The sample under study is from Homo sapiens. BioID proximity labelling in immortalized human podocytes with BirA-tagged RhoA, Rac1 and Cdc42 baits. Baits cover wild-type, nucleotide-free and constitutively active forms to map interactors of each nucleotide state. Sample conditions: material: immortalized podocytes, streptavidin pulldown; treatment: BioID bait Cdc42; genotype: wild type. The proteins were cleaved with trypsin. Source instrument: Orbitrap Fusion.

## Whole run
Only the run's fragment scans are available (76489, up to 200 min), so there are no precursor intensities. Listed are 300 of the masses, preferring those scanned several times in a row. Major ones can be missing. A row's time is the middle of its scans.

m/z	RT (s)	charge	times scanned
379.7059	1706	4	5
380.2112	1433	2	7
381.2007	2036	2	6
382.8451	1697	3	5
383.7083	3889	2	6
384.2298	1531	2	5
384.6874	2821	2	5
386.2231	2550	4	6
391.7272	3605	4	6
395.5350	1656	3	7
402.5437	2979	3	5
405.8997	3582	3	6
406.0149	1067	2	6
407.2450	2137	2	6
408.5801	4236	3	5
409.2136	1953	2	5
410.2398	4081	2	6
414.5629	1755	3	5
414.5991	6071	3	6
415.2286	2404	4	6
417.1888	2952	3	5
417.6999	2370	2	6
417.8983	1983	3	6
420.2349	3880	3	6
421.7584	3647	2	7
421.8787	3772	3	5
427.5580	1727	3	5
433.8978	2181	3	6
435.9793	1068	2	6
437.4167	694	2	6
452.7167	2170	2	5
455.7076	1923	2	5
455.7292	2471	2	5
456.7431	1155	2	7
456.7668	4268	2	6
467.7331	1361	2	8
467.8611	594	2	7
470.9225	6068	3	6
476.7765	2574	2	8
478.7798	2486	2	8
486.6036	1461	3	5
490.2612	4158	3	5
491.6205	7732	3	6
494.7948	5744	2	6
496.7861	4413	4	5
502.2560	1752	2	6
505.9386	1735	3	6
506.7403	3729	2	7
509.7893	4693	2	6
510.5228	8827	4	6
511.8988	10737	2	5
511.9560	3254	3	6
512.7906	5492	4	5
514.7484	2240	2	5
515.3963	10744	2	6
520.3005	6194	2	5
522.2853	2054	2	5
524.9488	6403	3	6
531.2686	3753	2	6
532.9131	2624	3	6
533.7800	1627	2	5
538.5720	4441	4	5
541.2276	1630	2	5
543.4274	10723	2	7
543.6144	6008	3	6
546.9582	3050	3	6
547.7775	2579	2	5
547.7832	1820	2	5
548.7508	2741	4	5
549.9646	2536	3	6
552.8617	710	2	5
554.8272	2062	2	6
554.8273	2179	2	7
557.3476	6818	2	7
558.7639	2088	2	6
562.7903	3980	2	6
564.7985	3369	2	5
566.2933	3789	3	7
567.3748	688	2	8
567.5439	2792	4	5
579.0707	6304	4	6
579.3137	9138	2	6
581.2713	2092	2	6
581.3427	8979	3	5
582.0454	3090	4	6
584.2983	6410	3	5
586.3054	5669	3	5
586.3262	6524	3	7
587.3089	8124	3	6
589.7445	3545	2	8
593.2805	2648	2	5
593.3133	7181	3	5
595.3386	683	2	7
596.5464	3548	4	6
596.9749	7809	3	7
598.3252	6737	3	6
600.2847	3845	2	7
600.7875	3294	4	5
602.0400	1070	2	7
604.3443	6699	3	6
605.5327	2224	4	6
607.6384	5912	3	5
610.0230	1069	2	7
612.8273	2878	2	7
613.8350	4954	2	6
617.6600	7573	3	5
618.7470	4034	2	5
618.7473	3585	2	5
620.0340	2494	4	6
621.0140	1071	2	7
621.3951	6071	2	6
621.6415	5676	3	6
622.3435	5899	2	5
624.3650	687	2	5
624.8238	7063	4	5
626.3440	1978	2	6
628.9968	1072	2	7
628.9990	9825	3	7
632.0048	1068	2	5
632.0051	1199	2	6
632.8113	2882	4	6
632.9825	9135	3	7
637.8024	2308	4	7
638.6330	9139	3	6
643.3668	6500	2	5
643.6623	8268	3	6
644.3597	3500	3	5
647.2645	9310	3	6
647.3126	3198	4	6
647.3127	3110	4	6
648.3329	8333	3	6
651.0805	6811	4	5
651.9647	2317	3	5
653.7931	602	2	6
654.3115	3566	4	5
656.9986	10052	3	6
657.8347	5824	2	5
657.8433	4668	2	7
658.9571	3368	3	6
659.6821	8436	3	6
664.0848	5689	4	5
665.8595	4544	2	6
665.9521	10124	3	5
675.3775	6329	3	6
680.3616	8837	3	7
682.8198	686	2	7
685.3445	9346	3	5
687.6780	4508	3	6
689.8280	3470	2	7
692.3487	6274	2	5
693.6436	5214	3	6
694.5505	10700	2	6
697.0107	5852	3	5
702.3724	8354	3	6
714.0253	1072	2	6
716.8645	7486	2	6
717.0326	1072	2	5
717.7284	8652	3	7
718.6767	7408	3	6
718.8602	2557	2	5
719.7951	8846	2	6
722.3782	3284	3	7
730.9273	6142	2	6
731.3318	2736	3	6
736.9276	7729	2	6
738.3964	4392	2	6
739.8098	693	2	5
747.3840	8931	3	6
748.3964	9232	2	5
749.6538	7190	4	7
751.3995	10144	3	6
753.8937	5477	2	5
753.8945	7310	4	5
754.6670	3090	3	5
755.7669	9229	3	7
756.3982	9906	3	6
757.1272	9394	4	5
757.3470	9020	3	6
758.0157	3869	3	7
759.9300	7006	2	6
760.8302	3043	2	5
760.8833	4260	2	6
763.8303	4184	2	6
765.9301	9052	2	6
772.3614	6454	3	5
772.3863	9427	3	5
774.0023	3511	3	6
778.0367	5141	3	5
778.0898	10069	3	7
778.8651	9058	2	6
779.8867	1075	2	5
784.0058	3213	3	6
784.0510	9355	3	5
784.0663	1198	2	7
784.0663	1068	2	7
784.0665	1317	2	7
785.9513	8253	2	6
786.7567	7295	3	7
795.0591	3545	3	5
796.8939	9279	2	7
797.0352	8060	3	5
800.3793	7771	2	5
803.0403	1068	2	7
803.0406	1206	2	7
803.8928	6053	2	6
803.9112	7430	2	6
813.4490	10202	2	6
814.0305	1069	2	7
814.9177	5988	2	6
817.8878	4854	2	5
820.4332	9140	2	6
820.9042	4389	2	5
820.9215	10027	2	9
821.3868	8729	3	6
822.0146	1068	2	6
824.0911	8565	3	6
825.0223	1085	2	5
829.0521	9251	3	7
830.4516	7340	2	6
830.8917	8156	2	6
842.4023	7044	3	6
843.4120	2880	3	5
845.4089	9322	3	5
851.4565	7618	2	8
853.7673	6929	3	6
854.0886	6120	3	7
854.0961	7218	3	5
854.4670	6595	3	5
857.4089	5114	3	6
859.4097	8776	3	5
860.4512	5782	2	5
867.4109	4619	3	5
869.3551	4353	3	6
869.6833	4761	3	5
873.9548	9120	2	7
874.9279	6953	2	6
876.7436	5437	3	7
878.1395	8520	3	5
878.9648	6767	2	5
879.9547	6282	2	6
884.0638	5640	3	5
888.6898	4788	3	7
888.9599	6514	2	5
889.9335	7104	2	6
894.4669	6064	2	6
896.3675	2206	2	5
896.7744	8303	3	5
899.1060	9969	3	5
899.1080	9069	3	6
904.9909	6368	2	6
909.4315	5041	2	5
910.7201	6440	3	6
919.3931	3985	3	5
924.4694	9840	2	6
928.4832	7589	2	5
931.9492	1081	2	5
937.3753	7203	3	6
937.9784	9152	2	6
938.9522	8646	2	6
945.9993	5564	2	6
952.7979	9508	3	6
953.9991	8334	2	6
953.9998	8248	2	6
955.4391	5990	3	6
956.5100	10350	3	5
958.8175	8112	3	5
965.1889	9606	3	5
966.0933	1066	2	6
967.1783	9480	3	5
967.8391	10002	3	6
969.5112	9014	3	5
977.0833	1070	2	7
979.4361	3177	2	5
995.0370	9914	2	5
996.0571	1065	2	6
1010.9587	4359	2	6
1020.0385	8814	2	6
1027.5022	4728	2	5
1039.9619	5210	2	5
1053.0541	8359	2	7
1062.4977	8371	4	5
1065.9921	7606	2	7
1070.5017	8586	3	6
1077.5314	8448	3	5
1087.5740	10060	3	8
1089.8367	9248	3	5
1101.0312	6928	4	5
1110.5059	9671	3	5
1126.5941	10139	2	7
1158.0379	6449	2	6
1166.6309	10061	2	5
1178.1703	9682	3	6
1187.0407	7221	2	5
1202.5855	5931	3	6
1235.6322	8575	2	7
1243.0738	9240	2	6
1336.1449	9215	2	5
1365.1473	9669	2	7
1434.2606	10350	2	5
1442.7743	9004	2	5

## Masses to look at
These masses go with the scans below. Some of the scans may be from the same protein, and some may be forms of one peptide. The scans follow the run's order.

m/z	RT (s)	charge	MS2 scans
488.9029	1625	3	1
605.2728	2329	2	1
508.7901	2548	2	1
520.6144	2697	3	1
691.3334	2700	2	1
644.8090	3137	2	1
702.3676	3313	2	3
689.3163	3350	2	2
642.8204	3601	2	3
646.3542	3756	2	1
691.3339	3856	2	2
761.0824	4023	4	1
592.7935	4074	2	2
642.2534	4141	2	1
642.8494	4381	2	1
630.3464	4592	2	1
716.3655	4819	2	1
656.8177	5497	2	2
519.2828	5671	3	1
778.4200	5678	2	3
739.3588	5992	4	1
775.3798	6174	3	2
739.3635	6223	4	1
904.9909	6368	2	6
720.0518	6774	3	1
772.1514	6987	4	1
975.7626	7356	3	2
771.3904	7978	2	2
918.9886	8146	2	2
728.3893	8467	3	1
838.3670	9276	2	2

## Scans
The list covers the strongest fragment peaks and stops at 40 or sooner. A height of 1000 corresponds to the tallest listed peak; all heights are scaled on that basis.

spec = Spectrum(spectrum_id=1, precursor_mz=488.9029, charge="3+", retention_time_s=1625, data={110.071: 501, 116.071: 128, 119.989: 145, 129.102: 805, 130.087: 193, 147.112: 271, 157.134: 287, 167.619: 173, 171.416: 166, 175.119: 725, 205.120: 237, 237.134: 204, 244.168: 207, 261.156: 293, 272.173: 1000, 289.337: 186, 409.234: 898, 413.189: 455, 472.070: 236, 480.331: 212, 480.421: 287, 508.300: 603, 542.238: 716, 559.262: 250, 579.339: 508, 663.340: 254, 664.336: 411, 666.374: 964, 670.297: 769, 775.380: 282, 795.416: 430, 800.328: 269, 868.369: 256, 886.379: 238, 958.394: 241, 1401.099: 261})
Fragment matches: 110.07 imm H, 175.12 y1, 205.12 y3++, 237.13 int VH, 272.17 y2, 409.23 y3, 413.19 b3, 508.30 y4, 542.24 b4, 579.34 y5, 666.37 y6, 670.30 b5, 795.42 y7, 868.37 b7-H2O, 886.38 b7
Best match: [Formyl]-NRNEQESAVHPR, 0.90

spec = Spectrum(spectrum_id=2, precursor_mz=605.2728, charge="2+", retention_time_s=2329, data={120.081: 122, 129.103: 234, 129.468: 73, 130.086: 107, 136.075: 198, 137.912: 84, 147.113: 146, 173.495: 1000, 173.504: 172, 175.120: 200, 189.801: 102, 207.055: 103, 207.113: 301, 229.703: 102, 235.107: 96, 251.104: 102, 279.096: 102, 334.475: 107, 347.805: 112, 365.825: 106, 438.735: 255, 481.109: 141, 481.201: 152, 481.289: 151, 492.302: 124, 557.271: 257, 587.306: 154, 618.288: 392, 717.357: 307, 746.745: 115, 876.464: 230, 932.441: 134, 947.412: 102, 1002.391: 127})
Fragment matches: no ion series assigned
Best match: no reliable match

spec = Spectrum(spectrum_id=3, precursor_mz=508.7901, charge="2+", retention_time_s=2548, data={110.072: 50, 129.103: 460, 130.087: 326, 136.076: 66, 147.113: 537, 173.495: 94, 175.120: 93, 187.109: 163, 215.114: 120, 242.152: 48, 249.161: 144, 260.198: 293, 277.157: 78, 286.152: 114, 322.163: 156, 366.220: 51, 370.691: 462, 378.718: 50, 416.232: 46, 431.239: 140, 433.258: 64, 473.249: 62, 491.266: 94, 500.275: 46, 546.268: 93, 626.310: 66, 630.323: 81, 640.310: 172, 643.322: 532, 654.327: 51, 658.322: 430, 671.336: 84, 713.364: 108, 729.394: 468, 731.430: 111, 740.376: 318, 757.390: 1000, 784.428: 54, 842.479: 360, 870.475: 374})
Fragment matches: 129.10 y1-H2O, 130.09 y1-NH3, 147.11 y1, 260.20 y2, 286.15 b2, 366.22 y7++, 370.69 b7-NH3++, 500.28 precursor-NH3++, 630.32 a6, 640.31 b6-H2O, 658.32 b6, 729.39 a7, 731.43 y7, 757.39 b7, 842.48 a8, 870.48 b8
Best match: [Formyl]-TRPSSTVIK, 0.70 or T[Formyl]RPSSTVIK, 0.15
These differ only in where the modification sits.

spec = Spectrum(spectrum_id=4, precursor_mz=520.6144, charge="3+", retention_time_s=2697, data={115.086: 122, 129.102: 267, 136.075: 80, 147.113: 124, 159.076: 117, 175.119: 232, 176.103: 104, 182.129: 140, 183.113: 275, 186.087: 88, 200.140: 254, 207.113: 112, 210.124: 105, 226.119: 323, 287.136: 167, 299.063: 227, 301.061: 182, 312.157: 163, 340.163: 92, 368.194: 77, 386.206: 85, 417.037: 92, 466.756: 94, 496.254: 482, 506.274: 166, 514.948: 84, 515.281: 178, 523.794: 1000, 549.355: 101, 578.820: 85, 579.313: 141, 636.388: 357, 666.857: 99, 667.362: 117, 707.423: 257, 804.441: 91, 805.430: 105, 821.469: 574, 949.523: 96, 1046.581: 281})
Fragment matches: 159.08 int TG, 175.12 y1, 186.09 int GQ, 200.14 a2, 210.12 b2-H2O, 226.12 int QP, 287.14 int TGQ, 312.16 b3-NH3, 340.16 int PQN, 368.19 b4-H2O, 386.21 b4, 466.76 y8-NH3++, 496.25 b5-H2O, 514.95 precursor-NH3+++, 515.28 y9-NH3++, 523.79 y9++, 549.36 y4, 578.82 y10-H2O++, 579.31 y10-NH3++, 636.39 y5, 666.86 y12++, 667.36 y12++ 13C, 707.42 y6, 804.44 y7-NH3, 821.47 y7, 949.52 y8, 1046.58 y9
Best match: QVTGQPQNASFVKR, 0.99

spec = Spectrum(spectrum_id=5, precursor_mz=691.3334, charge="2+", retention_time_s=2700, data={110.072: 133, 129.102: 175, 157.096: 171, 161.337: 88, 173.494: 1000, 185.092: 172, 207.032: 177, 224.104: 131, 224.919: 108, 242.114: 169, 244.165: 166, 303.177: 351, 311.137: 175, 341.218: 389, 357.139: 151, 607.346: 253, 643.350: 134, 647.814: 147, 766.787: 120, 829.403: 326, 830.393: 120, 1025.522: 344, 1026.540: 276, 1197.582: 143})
Fragment matches: 129.10 y1-H2O, 157.10 a2, 185.09 b2, 224.10 b3-H2O, 242.11 b3, 244.17 y2, 341.22 y3, 357.14 b4, 647.81 y14++, 829.40 y9, 1025.52 y11, 1197.58 y13
Best match: SPGS[Formyl]PVGEGTGSPPK, 0.90

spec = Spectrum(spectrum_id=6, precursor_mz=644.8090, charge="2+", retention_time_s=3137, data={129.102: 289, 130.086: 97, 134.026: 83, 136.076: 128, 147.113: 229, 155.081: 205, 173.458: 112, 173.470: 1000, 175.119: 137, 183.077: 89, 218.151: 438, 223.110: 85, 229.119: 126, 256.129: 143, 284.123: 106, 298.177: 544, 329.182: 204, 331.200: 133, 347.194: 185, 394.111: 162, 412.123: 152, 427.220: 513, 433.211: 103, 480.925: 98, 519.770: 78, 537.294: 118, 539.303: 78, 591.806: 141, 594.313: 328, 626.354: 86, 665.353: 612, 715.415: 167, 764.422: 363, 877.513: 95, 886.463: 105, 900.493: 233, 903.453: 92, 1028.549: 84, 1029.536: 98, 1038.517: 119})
Fragment matches: 136.08 imm Y, 175.12 y1, 223.11 a2, 394.11 b3-H2O, 412.12 b3, 519.77 y9++, 537.29 y4, 594.31 y5, 665.35 y6, 764.42 y7, 877.51 y8, 1038.52 y9
Best match: YSC[Carboxymethyl]LVAGPHQR, 0.99

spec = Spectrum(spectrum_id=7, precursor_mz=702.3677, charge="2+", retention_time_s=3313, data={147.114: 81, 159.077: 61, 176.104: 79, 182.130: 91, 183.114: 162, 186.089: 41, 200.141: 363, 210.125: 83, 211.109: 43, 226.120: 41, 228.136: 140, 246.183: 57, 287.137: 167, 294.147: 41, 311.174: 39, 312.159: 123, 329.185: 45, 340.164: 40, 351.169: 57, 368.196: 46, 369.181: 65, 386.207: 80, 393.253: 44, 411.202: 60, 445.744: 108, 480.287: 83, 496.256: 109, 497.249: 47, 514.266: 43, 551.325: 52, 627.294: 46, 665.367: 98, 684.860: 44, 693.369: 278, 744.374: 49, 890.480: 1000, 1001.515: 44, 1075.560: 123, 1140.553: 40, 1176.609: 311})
Relative to scan 4, this peptide measures about 156.10 Da lighter. The peaks in common include that scan's b4. Moved by the same mass: that scan's y4 to 393.25 (y3 here), y5 to 480.29 (y4 here), y6 to 551.33 (y5 here), y7 to 665.37 (y6 here), y9 to 890.48 (y8 here).
Fragment matches: 147.11 y1, 159.08 int TG, 186.09 int GQ, 200.14 a2, 210.13 b2-H2O, 211.11 b2-NH3, 226.12 int QP, 228.14 b2, 246.18 y2, 287.14 int TGQ, 311.17 b3-H2O, 312.16 b3-NH3, 329.19 b3, 340.16 int PQN, 368.20 b4-H2O, 369.18 b4-NH3, 386.21 b4, 393.25 y3, 411.20 int GQPQ, 445.74 y8++, 480.29 y4, 496.26 b5-H2O, 514.27 b5, 551.33 y5, 665.37 y6, 693.37 precursor-H2O++, 890.48 y8, 1001.52 y9-NH3, 1075.56 y10, 1140.55 b11-H2O, 1176.61 y11
Best match: QVTGQPQNASFVK, 0.99

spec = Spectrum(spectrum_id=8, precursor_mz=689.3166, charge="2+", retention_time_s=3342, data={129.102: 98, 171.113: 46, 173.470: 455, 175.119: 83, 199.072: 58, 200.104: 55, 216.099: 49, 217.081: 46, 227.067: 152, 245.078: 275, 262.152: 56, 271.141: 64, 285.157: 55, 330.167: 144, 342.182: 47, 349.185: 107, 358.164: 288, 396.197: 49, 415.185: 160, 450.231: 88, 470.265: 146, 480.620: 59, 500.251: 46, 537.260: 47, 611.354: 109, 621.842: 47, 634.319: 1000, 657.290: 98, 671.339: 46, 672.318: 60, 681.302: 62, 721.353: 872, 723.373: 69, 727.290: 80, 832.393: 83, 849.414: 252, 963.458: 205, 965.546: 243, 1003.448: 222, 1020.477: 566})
Fragment matches: 171.11 int LG, 175.12 y1, 216.10 int QS, 217.08 a2, 227.07 b2-H2O, 245.08 b2, 262.15 y2, 285.16 int LGN, 330.17 a3, 349.19 y3, 358.16 b3, 415.19 b4, 450.23 y4, 537.26 y5, 634.32 y6, 657.29 b6, 721.35 y7, 727.29 b7-NH3, 832.39 y8-NH3, 849.41 y8, 963.46 y9, 1003.45 y10-NH3, 1020.48 y10
Best match: [Formyl]-SELGNQSPSTSSR, 0.85

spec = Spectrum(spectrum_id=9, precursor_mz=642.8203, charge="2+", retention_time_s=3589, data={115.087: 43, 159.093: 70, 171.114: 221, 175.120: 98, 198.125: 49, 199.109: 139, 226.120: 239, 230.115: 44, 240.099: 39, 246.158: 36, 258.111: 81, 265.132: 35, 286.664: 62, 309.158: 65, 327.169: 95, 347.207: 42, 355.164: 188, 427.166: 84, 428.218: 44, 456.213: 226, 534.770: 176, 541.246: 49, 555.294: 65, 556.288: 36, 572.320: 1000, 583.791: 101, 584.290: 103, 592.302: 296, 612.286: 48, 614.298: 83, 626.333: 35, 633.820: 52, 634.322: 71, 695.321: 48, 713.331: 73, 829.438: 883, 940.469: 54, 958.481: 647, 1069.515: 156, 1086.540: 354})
Fragment matches: 159.09 imm W, 171.11 a2, 175.12 y1, 198.13 int PQ-CO, 199.11 b2, 226.12 int PQ, 230.12 int QT, 240.10 int QE-H2O, 246.16 y2, 258.11 int QE, 286.66 y5++, 309.16 b3-H2O, 327.17 b3, 347.21 y3, 355.16 int PQE, 428.22 a4, 456.21 b4, 534.77 y9-H2O++, 541.25 int PQEW, 555.29 y5-NH3, 572.32 y5, 583.79 y10-NH3++, 584.29 y10-NH3++ 13C, 592.30 y10++, 612.29 int PQEWA, 626.33 y6-NH3, 633.82 precursor-H2O++, 634.32 precursor-H2O++ 13C, 695.32 b6-H2O, 713.33 b6, 829.44 y7, 940.47 y8-H2O, 958.48 y8, 1069.52 y9-NH3, 1086.54 y9
Best match: TPQEWAPQTAR, 0.99

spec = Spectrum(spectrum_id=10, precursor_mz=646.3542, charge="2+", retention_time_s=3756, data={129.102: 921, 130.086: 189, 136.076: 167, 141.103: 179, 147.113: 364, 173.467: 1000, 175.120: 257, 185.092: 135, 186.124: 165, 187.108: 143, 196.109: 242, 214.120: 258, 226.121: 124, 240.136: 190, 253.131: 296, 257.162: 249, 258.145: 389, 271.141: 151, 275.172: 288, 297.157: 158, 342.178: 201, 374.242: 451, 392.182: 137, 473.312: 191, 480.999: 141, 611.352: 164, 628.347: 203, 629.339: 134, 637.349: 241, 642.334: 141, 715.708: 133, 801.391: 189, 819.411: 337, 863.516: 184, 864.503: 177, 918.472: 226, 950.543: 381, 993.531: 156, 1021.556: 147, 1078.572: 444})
Fragment matches: 129.10 y1-H2O, 130.09 y1-NH3, 147.11 y1, 186.12 a2, 196.11 b2-H2O, 214.12 b2, 253.13 b3-H2O, 257.16 y2-H2O, 258.15 y2-NH3, 271.14 b3, 275.17 y2, 342.18 b4, 374.24 y3, 473.31 y4, 637.35 precursor-H2O++, 801.39 b9-H2O, 819.41 b9, 863.52 y8, 918.47 b10, 950.54 y9, 1021.56 y10, 1078.57 y11
Best match: [Formyl]-GKGASGSFVVVQK, 0.85

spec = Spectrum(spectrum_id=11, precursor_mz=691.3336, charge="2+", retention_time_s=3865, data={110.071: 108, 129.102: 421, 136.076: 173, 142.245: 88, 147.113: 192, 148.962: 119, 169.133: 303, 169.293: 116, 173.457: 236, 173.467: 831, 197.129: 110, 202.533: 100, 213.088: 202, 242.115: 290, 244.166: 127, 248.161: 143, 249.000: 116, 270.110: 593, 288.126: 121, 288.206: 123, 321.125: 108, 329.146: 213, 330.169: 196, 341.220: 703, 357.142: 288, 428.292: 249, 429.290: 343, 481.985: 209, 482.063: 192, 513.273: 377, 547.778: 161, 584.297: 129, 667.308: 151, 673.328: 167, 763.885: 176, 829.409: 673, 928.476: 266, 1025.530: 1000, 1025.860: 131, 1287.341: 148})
Same precursor as scan 5, but 19 min later. A modification may sit on another residue here, which would move the fragments between the two sites. Recurring here: that scan's b4, y2, y3, y9 and y11.
Fragment matches: 129.10 y1-H2O, 147.11 y1, 169.13 int PV-CO, 197.13 int PV, 213.09 b2, 242.12 a3, 244.17 y2, 270.11 b3, 329.15 a4, 341.22 y3, 357.14 b4, 513.27 y11++, 547.78 y12-H2O++, 829.41 y9, 928.48 y10, 1025.53 y11
Best match: [Formyl]-SPGSPVGEGTGSPPK, 0.85

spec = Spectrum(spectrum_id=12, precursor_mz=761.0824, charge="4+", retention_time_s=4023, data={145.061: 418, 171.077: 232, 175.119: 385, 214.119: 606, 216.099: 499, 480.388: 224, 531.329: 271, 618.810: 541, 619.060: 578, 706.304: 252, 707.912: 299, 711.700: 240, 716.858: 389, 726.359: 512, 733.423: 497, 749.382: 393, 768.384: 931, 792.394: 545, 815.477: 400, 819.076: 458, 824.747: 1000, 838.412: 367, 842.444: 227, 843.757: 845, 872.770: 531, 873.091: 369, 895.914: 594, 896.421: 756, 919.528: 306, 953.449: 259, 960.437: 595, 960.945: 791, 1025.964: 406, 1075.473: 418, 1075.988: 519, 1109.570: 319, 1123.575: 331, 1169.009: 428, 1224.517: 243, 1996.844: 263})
Fragment matches: 175.12 y1, 214.12 b2, 531.33 y4, 706.30 b6, 716.86 y13++, 733.42 y6, 815.48 y7-NH3, 838.41 y15++, 895.91 y16++, 896.42 y16++ 13C, 919.53 y8, 960.44 y17++, 960.95 y17++ 13C, 1075.47 y19++, 1224.52 y22-NH3++
Best match: VNFSEEGETEEDDQDSSHSSVTTVK[Carboxymethyl]AR, 0.40

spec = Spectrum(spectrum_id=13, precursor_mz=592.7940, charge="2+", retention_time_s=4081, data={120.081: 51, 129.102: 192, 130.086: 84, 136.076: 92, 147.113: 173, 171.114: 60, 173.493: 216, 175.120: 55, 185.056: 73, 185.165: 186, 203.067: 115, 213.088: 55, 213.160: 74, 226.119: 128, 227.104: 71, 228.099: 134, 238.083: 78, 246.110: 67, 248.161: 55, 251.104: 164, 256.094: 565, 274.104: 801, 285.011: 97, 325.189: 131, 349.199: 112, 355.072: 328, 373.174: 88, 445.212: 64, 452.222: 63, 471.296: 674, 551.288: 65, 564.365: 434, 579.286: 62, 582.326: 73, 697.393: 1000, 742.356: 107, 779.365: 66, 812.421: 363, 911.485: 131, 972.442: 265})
Fragment matches: 129.10 y1-H2O, 130.09 y1-NH3, 147.11 y1, 171.11 int AV, 185.06 b2-H2O, 203.07 b2, 213.09 int DP, 226.12 int PQ, 227.10 int PE, 246.11 a3, 256.09 b3-H2O, 274.10 b3, 325.19 int PQV, 349.20 y6++, 373.17 b4, 471.30 y4, 551.29 int PEPQV, 582.33 y5-H2O, 697.39 y6, 812.42 y7, 911.49 y8
Best match: [Formyl]-SSAVDPEPQVK, 0.80 or S[Formyl]SAVDPEPQVK, 0.05 or SS[Formyl]AVDPEPQVK, 0.05
These differ only in where the modification sits.

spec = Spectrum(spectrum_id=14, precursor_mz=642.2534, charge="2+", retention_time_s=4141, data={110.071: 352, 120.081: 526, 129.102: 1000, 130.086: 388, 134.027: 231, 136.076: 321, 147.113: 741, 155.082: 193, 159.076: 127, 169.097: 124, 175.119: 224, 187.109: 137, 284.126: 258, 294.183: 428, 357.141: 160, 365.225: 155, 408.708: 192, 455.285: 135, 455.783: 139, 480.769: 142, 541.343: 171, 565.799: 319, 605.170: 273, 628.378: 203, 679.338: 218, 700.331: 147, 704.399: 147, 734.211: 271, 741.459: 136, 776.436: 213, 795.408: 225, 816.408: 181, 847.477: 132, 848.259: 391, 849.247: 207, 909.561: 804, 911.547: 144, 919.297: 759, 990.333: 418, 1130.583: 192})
Fragment matches: 110.07 imm H, 120.08 imm F, 129.10 y1-H2O, 130.09 y1-NH3, 136.08 imm Y, 147.11 y1, 294.18 y2, 365.23 y3, 408.71 y7++, 605.17 b4, 679.34 y6, 734.21 b5, 816.41 y7, 848.26 b6, 919.30 b7, 990.33 b8
Best match: [Formyl]-YC[Carboxymethyl]DHENAAFK, 0.90

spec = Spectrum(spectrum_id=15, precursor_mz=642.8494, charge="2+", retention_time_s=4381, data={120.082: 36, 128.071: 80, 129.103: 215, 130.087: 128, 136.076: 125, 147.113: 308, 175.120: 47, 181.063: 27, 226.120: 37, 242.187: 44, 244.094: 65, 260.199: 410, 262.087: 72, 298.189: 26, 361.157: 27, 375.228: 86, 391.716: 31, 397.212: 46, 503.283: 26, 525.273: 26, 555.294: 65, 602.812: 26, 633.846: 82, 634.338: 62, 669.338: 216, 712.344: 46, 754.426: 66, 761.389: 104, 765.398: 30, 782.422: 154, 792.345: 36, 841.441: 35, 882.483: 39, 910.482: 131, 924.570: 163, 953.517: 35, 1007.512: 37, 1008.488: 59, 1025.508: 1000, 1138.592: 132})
Fragment matches: 129.10 y1-H2O, 130.09 y1-NH3, 147.11 y1, 242.19 y2-H2O, 244.09 int QD, 260.20 y2, 298.19 b2, 375.23 y3, 391.72 b6++, 503.28 y4, 555.29 b4, 633.85 precursor-H2O++, 634.34 precursor-NH3++, 669.34 b5, 754.43 a6, 765.40 b6-NH3, 782.42 b6, 841.44 y7-NH3, 882.48 a7, 910.48 b7, 1008.49 b8-NH3, 1025.51 b8, 1138.59 b9
Best match: [Formyl]-IREQNLQDIK, 0.85

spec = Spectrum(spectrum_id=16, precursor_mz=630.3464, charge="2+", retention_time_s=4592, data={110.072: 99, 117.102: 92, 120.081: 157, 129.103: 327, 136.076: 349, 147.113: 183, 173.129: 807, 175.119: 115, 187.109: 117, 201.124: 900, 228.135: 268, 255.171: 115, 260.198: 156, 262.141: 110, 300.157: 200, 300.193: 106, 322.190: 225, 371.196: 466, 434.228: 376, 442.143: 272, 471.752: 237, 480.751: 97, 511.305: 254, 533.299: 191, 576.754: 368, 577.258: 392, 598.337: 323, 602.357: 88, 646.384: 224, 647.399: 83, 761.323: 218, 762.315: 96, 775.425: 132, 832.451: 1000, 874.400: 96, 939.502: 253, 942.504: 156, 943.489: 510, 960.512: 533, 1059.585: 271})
Fragment matches: 129.10 y1-H2O, 147.11 y1, 173.13 a2, 201.12 b2, 228.14 int VQ, 262.14 y2, 300.16 int GEL, 300.19 b3, 434.23 y4, 471.75 y9-H2O++, 480.75 y9++, 533.30 y5, 646.38 y6, 775.43 y7, 832.45 y8, 942.50 y9-H2O, 943.49 y9-NH3, 960.51 y9, 1059.59 y10
Best match: SLVQGELVTAS[Formyl]K, 0.85

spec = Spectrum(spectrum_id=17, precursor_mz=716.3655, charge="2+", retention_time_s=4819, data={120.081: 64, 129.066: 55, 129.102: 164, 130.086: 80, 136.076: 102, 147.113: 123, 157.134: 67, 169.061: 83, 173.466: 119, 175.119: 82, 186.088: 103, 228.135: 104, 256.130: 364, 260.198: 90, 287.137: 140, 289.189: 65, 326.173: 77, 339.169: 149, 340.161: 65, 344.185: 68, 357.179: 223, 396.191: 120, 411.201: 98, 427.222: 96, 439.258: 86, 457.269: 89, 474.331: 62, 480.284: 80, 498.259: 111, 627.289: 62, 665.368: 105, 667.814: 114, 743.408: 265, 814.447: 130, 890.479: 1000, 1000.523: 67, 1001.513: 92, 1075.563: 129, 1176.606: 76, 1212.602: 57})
Compared with scan 7, this peptide measures about 28.00 Da heavier. The peaks in common include that scan's y1, y4, y6, y8, y10 and y11. Moved by the same mass: that scan's b2 to 256.13, b3 to 357.18.
Fragment matches: 120.08 imm F, 129.07 a1, 129.10 y1-H2O, 130.09 y1-NH3, 147.11 y1, 186.09 int GQ, 228.14 a2, 256.13 b2, 287.14 int TGQ, 339.17 b3-H2O, 340.16 int PQN, 357.18 b3, 396.19 b4-H2O, 411.20 int GQPQ, 480.28 y4, 665.37 y6, 890.48 y8, 1000.52 y9-H2O, 1001.51 y9-NH3, 1075.56 y10, 1176.61 y11
Best match: [Formyl]-QVTGQPQNASFVK, 0.90

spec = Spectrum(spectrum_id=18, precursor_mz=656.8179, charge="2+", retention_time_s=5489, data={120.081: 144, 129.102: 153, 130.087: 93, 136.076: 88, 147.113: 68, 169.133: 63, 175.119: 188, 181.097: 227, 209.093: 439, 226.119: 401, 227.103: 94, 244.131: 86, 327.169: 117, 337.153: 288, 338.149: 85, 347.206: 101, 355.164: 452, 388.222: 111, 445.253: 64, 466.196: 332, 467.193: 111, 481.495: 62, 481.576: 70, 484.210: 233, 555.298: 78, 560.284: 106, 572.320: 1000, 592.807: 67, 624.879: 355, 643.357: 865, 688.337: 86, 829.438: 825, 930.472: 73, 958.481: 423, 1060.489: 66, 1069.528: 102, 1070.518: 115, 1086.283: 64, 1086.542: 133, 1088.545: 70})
Compared with scan 9, the neutral mass is about 28.00 Da heavier. Recurring here: scan 9's y1, y3, y5, y7, y8 and y9. Moved by the same mass: scan 9's b2 to 227.10, b3 to 355.16, b4 to 484.21.
Fragment matches: 175.12 y1, 209.09 b2-H2O, 226.12 int PQ, 227.10 b2, 327.17 a3, 337.15 b3-H2O, 347.21 y3, 355.16 b3, 466.20 b4-H2O, 484.21 b4, 555.30 y5-NH3, 572.32 y5, 643.36 y6, 829.44 y7, 958.48 y8, 1086.54 y9
Best match: [Formyl]-TPQEWAPQTAR, 0.90

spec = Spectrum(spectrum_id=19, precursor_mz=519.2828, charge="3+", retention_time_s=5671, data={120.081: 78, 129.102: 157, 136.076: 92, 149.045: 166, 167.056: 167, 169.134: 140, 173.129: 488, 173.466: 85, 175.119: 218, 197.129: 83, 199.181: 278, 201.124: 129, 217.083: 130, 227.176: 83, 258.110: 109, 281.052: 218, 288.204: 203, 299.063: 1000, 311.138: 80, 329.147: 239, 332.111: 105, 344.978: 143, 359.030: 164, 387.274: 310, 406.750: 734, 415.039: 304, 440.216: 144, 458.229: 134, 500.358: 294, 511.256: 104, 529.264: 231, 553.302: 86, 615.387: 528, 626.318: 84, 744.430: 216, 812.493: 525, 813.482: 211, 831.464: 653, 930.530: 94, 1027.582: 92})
Fragment matches: 169.13 int PV-CO, 173.13 a2, 175.12 y1, 197.13 int PV, 201.12 b2, 217.08 int SE, 258.11 int QE, 288.20 y2, 311.14 int QEA-H2O, 329.15 int QEA, 332.11 int SED, 387.27 y3, 440.22 b4-H2O, 458.23 b4, 500.36 y4, 511.26 b5-H2O, 529.26 b5, 615.39 y5, 626.32 b6, 744.43 y6, 831.46 y7, 930.53 y8, 1027.58 y9
Best match: SIQEAPVSEDLVIR, 0.99

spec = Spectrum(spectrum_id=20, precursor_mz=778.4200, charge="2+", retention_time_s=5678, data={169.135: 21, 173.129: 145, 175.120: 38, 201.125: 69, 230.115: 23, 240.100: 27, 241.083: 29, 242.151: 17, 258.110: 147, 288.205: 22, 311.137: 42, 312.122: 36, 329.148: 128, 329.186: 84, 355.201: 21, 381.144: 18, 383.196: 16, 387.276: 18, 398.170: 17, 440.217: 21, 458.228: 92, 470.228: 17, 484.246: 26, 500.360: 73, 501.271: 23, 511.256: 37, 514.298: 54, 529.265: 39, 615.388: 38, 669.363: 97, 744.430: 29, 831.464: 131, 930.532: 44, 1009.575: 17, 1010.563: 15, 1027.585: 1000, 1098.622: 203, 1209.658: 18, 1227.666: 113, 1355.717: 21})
The same neutral mass as scan 19, in a different charge state and at about the same time. Recurring here: that scan's y2, y3, y4, y5, y6, y7, y8 and y9.
Fragment matches: 173.13 a2, 175.12 y1, 201.13 b2, 230.12 int QE-CO, 240.10 int QE-H2O, 242.15 int IQ, 258.11 int QE, 288.21 y2, 311.14 int QEA-H2O, 329.15 int QEA, 329.19 b3, 355.20 int APVS, 387.28 y3, 440.22 b4-H2O, 458.23 b4, 500.36 y4, 501.27 a5, 511.26 b5-H2O, 514.30 y9++, 529.27 b5, 615.39 y5, 669.36 y12-H2O++, 744.43 y6, 831.46 y7, 930.53 y8, 1009.58 y9-H2O, 1010.56 y9-NH3, 1027.59 y9, 1098.62 y10, 1209.66 y11-H2O, 1227.67 y11, 1355.72 y12
Best match: SIQEAPVSEDLVIR, 0.99

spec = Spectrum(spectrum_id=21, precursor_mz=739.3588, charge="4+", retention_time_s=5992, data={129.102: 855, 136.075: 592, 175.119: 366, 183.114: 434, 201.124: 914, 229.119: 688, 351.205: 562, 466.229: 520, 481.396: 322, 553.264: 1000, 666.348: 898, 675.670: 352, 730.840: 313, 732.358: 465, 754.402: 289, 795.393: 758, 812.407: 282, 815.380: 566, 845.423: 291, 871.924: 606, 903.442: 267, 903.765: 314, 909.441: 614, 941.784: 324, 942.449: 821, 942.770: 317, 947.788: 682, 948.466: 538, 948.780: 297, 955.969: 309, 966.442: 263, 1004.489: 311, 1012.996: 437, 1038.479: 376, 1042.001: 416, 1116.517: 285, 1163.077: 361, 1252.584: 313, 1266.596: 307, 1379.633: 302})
Fragment matches: 129.10 y1-H2O, 201.12 a2, 229.12 b2, 351.21 y3, 466.23 y4, 553.26 y5, 666.35 y6, 675.67 y18+++, 754.40 y13++, 795.39 y7, 903.44 y16-NH3++, 909.44 b17++, 947.79 y26+++, 1004.49 y18-NH3++, 1013.00 y18++, 1038.48 y9, 1163.08 y21++, 1266.60 y11
Best match: IDGTDKATQDSDTVKLEVDQELSN[Deamidated]GFK, 0.90

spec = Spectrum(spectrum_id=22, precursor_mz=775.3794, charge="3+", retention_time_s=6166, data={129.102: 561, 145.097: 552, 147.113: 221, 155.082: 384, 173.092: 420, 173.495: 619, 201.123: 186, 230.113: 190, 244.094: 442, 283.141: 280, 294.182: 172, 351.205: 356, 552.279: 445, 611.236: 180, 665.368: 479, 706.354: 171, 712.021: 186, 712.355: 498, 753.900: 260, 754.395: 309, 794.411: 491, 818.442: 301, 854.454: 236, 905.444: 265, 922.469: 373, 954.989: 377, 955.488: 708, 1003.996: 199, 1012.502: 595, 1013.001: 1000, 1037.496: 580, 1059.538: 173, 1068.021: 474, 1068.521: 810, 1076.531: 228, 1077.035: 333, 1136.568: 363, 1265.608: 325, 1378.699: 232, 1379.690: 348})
Fragment matches: 129.10 y1-H2O, 145.10 a2, 147.11 y1, 155.08 b2-H2O, 173.09 b2, 201.12 int TV, 230.11 int TQ, 244.09 int QD, 283.14 b3-H2O, 294.18 y2, 351.21 y3, 552.28 y5, 665.37 y6, 753.90 y13++, 754.40 y13++ 13C, 794.41 y7, 905.44 y8-NH3, 922.47 y8, 954.99 y17++, 955.49 y17++ 13C, 1004.00 y18-NH3++, 1012.50 y18++, 1013.00 y18++ 13C, 1037.50 y9, 1059.54 b10, 1068.02 y19-NH3++, 1068.52 y19-NH3++ 13C, 1076.53 y19++, 1077.04 y19++ 13C, 1136.57 y10, 1265.61 y11, 1378.70 y12
Best match: ATQDSDTVKLEVDQELSNGFK, 0.99

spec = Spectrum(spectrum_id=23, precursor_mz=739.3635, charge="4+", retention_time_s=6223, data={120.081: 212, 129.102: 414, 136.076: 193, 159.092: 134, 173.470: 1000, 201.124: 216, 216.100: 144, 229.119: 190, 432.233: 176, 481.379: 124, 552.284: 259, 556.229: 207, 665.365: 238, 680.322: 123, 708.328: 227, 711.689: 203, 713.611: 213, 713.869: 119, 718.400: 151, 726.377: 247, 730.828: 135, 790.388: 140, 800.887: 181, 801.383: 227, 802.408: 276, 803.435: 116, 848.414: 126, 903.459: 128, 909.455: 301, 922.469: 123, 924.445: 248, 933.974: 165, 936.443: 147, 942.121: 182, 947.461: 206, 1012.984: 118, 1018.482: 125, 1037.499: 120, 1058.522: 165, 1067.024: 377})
Fragment matches: 120.08 imm F, 129.10 y1-H2O, 201.12 a2, 229.12 b2, 552.28 y5, 665.37 y6, 801.38 b22+++, 802.41 b8, 803.44 y14++, 909.46 b17++, 922.47 y8, 936.44 b26+++, 947.46 y26+++, 1037.50 y9
Best match: IDGTDKATQDSDTVKLEVDQELSNGFK with an M+1 precursor, 0.90

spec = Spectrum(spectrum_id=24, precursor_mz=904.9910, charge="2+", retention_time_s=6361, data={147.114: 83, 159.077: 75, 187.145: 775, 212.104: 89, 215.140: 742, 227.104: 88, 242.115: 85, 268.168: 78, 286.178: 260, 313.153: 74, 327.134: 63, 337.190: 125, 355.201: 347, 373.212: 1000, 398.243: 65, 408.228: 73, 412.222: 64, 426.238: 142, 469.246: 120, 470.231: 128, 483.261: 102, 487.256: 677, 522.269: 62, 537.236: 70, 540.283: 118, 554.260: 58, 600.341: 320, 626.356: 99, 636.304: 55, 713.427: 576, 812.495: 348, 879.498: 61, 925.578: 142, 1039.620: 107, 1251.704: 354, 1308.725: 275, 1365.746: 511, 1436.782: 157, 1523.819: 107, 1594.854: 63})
Fragment matches: 147.11 y1, 159.08 int AS, 187.15 a2, 212.10 int NP, 215.14 b2, 227.10 int PE, 268.17 b3-H2O, 286.18 b3, 327.13 int PDN, 355.20 b4-H2O, 373.21 b4, 426.24 b5-H2O, 469.25 y4-H2O, 470.23 y4-NH3, 483.26 b6-H2O, 487.26 y4, 540.28 b7-H2O, 600.34 y5, 626.36 y11++, 713.43 y6, 812.50 y7, 925.58 y8, 1039.62 y9, 1251.70 y11, 1308.73 y12, 1365.75 y13, 1436.78 b15, 1523.82 y15, 1594.85 y16
Best match: TLASAGGPDNLVLLNPEK, 0.99

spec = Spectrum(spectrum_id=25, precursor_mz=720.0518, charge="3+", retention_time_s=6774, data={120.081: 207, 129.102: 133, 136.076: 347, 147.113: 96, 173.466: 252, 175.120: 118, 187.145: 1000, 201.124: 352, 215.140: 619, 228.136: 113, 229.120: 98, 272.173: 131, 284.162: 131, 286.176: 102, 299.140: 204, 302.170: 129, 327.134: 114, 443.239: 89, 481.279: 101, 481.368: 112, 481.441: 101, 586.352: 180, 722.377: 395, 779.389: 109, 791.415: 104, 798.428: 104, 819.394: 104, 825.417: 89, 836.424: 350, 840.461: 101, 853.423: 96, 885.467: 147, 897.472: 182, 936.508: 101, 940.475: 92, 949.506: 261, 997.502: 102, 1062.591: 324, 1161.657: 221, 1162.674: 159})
Fragment matches: 129.10 y1-H2O, 136.08 imm Y, 147.11 y1, 187.15 a2, 215.14 b2, 228.14 int NL, 286.18 b3, 327.13 int PDN, 722.38 y5, 819.39 y6-NH3, 836.42 y6, 949.51 y7, 997.50 b11, 1062.59 y8, 1161.66 y9
Best match: TLASAGGPDNLVLLNPEK[Carboxymethyl]YK, 0.35

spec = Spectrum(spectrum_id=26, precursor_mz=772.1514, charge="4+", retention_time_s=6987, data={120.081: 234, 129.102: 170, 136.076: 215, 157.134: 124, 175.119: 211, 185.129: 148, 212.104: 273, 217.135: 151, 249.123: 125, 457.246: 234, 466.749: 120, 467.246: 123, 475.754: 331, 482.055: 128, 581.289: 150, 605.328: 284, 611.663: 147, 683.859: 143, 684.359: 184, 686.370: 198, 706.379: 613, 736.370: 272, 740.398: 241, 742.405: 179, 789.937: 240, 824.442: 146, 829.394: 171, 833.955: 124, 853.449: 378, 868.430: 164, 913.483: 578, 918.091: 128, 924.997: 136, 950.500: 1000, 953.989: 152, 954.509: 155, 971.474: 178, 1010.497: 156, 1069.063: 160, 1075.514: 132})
Fragment matches: 120.08 imm F, 136.08 imm Y, 157.13 a2, 175.12 y1, 185.13 b2, 212.10 int PN, 249.12 int FT, 466.75 y8-H2O++, 467.25 y8-NH3++, 475.75 y8++, 605.33 y5, 683.86 b11++, 684.36 b11++ 13C, 706.38 y6, 740.40 b12++, 742.41 b6, 789.94 b13++, 824.44 b14-H2O++, 853.45 y7, 950.50 y8, 954.51 b17-NH3++
Best match: AIIEK[Carboxymethyl]EYQPHVIVSTTGPNPFTTLTDR, 0.35

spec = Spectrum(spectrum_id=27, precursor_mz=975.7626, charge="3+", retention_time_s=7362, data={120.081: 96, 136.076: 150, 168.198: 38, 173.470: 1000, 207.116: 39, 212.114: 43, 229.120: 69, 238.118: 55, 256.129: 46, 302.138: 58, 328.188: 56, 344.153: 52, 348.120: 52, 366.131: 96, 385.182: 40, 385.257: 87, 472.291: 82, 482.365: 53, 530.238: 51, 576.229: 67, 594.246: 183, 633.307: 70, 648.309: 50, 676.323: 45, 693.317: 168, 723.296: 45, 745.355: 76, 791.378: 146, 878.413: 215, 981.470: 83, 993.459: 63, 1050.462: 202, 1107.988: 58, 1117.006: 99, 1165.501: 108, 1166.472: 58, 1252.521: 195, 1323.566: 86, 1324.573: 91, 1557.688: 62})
Fragment matches: 120.08 imm F, 136.08 imm Y, 229.12 int VE, 256.13 int PAS, 302.14 int SDV, 328.19 int VEV, 348.12 b3-H2O, 366.13 b3, 385.26 y3, 472.29 y4, 576.23 b5-H2O, 594.25 b5, 633.31 y5, 693.32 b6, 791.38 y7, 878.41 y8, 1050.46 y10, 1107.99 y22-H2O++, 1117.01 y22++, 1165.50 y11, 1252.52 y12, 1323.57 y13, 1324.57 y13 13C, 1557.69 y15
Best match: YSDVEVPASVTGYSFASDGDSGTC[Carboxymethyl]SPLR, 0.90

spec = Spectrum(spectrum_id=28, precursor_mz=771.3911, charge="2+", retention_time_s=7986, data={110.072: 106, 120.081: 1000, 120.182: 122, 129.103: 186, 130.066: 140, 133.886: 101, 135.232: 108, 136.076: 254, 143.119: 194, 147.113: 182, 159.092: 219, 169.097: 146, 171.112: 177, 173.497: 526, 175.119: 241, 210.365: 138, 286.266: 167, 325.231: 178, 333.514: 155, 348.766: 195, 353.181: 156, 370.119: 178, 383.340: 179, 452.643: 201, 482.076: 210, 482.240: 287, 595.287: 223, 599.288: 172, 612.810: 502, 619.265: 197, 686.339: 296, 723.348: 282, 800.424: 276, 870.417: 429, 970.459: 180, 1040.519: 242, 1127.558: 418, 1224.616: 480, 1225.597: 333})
Fragment matches: 120.08 imm F, 143.12 a2, 171.11 b2, 175.12 y1, 595.29 y5, 612.81 y11++, 686.34 y12++, 723.35 y6, 870.42 y7, 1040.52 y9, 1127.56 y10, 1224.62 y11
Best match: GIFPSGLFQGDTFR, 0.99

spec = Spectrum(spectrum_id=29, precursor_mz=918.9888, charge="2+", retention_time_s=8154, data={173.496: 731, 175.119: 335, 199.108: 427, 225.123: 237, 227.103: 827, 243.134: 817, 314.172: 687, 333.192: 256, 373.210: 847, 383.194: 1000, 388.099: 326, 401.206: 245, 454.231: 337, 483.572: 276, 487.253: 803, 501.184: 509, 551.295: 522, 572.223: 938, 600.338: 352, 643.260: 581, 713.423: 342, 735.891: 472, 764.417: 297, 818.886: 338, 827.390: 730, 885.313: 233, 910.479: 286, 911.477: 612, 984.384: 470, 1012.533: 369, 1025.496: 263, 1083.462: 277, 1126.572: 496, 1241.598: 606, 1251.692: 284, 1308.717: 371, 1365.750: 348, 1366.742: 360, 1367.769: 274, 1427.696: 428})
Relative to scan 24, the neutral mass is about 28.00 Da heavier. The peaks in common include scan 24's y4, y5, y6, y11, y12 and y13. Shifted by that mass: that scan's b2 to 243.13, b3 to 314.17, b4 to 401.21.
Fragment matches: 225.12 b2-H2O, 243.13 b2, 314.17 b3, 373.21 y3, 383.19 b4-H2O, 401.21 b4, 454.23 b5-H2O, 487.25 y4, 600.34 y5, 713.42 y6, 910.48 precursor-NH3++, 1025.50 b11, 1251.69 y11, 1308.72 y12, 1365.75 y13, 1366.74 y13 13C
Best match: [Formyl]-TLASAGGPDNLVLLNPEK, 0.80 or T[Formyl]LASAGGPDNLVLLNPEK, 0.05
These differ only in where the modification sits.

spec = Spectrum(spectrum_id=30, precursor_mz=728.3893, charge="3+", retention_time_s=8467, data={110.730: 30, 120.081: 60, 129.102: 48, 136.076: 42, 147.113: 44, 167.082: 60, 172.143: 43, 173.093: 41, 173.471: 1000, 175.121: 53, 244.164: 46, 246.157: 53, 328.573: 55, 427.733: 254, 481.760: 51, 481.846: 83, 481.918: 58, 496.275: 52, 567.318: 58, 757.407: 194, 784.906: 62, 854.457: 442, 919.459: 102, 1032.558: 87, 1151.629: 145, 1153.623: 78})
Fragment matches: 136.08 imm Y, 173.09 b2, 175.12 y1, 246.16 y2, 427.73 y7++, 496.28 b5-NH3, 567.32 y10-H2O++, 757.41 y6, 854.46 y7, 919.46 b8, 1032.56 y18-H2O++, 1151.63 y10
Best match: TALLNYENLPSLPPVWEAR, 0.90

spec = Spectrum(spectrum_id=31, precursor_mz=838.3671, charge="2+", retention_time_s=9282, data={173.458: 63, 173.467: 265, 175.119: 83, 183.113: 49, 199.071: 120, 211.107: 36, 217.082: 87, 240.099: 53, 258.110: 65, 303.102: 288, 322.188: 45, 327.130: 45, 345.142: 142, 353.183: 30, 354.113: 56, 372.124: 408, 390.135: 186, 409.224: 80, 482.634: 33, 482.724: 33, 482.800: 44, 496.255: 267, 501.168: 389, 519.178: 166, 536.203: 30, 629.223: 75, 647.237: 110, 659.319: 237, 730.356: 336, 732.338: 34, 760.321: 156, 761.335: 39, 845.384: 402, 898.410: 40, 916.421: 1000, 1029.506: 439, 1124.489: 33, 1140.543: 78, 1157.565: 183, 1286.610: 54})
Fragment matches: 175.12 y1, 199.07 int SE-H2O, 217.08 int SE, 240.10 int EQ-H2O, 258.11 int EQ, 303.10 b2, 322.19 y2, 327.13 int SEQ-H2O, 345.14 int SEQ, 372.12 b3-H2O, 390.14 b3, 409.22 y3, 496.26 y4, 501.17 b4-H2O, 519.18 b4, 629.22 b5-H2O, 647.24 b5, 659.32 y5, 730.36 y6, 760.32 b6, 845.38 y7, 898.41 y8-H2O, 916.42 y8, 1029.51 y9, 1140.54 y10-NH3, 1157.57 y10, 1286.61 y11
Best match: [Formyl]-C[Carboxymethyl]LSEQIADAYSSFR, 0.90

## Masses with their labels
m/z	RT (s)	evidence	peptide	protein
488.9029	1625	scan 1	[Formyl]-NRNEQESAVHPR	DBNL
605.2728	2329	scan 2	not assigned	-
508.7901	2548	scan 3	[Formyl]-TRPSSTVIK (site uncertain)	HP1BP3
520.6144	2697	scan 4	QVTGQPQNASFVKR	TOR1AIP1
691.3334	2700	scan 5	SPGS[Formyl]PVGEGTGSPPK	ADD1
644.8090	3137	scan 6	YSC[Carboxymethyl]LVAGPHQR	POLR1F
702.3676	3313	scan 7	QVTGQPQNASFVK	TOR1AIP1
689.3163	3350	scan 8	[Formyl]-SELGNQSPSTSSR	TOR1AIP1
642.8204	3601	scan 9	TPQEWAPQTAR	TOR1AIP1
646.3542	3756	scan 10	[Formyl]-GKGASGSFVVVQK	HP1BP3
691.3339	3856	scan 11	[Formyl]-SPGSPVGEGTGSPPK	ADD1
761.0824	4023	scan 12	VNFSEEGETEEDDQDSSHSSVTTVK[Carboxymethyl]AR (only a guess)	TOR1AIP1, if the peptide is right
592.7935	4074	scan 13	[Formyl]-SSAVDPEPQVK (site uncertain)	HP1BP3
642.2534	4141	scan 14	[Formyl]-YC[Carboxymethyl]DHENAAFK	TOR1AIP1 (or a close relative)
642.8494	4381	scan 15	[Formyl]-IREQNLQDIK	ADD1
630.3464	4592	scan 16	SLVQGELVTAS[Formyl]K	ADD1
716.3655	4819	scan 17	[Formyl]-QVTGQPQNASFVK	TOR1AIP1
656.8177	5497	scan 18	[Formyl]-TPQEWAPQTAR	TOR1AIP1
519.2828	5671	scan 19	SIQEAPVSEDLVIR	TOR1AIP1
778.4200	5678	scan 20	SIQEAPVSEDLVIR	TOR1AIP1
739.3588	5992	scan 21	IDGTDKATQDSDTVKLEVDQELSN[Deamidated]GFK	TOR1AIP1
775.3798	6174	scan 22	ATQDSDTVKLEVDQELSNGFK	TOR1AIP1
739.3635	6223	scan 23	IDGTDKATQDSDTVKLEVDQELSNGFK with an M+1 precursor	TOR1AIP1
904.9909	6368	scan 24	TLASAGGPDNLVLLNPEK	ADD1
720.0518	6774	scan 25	TLASAGGPDNLVLLNPEK[Carboxymethyl]YK (only a guess)	ADD1, if the peptide is right
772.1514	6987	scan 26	AIIEK[Carboxymethyl]EYQPHVIVSTTGPNPFTTLTDR (only a guess)	ADD1, if the peptide is right
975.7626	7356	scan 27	YSDVEVPASVTGYSFASDGDSGTC[Carboxymethyl]SPLR	ADD1
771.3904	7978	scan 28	GIFPSGLFQGDTFR	CBL
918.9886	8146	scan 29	[Formyl]-TLASAGGPDNLVLLNPEK (site uncertain)	ADD1
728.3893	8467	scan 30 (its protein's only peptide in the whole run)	TALLNYENLPSLPPVWEAR	FRS2 (rests on one peptide)
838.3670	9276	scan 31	[Formyl]-C[Carboxymethyl]LSEQIADAYSSFR	TOR1AIP1

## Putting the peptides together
- Scans 3, 10 and 13: 3 peptides of Heterochromatin protein 1-binding protein 3 (HP1BP3, Q5SSJ5). These scans cover residues 221-233, 248-258 and 509-517 of its 553 residues.
- Scans 4, 7, 8, 9, 14, 17, 18, 19, 20, 21, 22, 23 and 31: 9 peptides of Torsin-1A-interacting protein 1 (TOR1AIP1, Q5JTV8). These scans cover residues 179-192, 286-296, 309-335, 424-437, 444-470 and 495-504 of its 583 residues. 1 of the peptides could also come from a close relative. Scan 12 may belong here too.
- Scans 5, 11, 15, 16, 24, 27 and 29: 5 peptides of Alpha-adducin (ADD1, P35611). These scans cover residues 331-348, 355-369, 407-434, 506-515 and 532-543 of its 737 residues. Scans 25 and 26 may belong here too.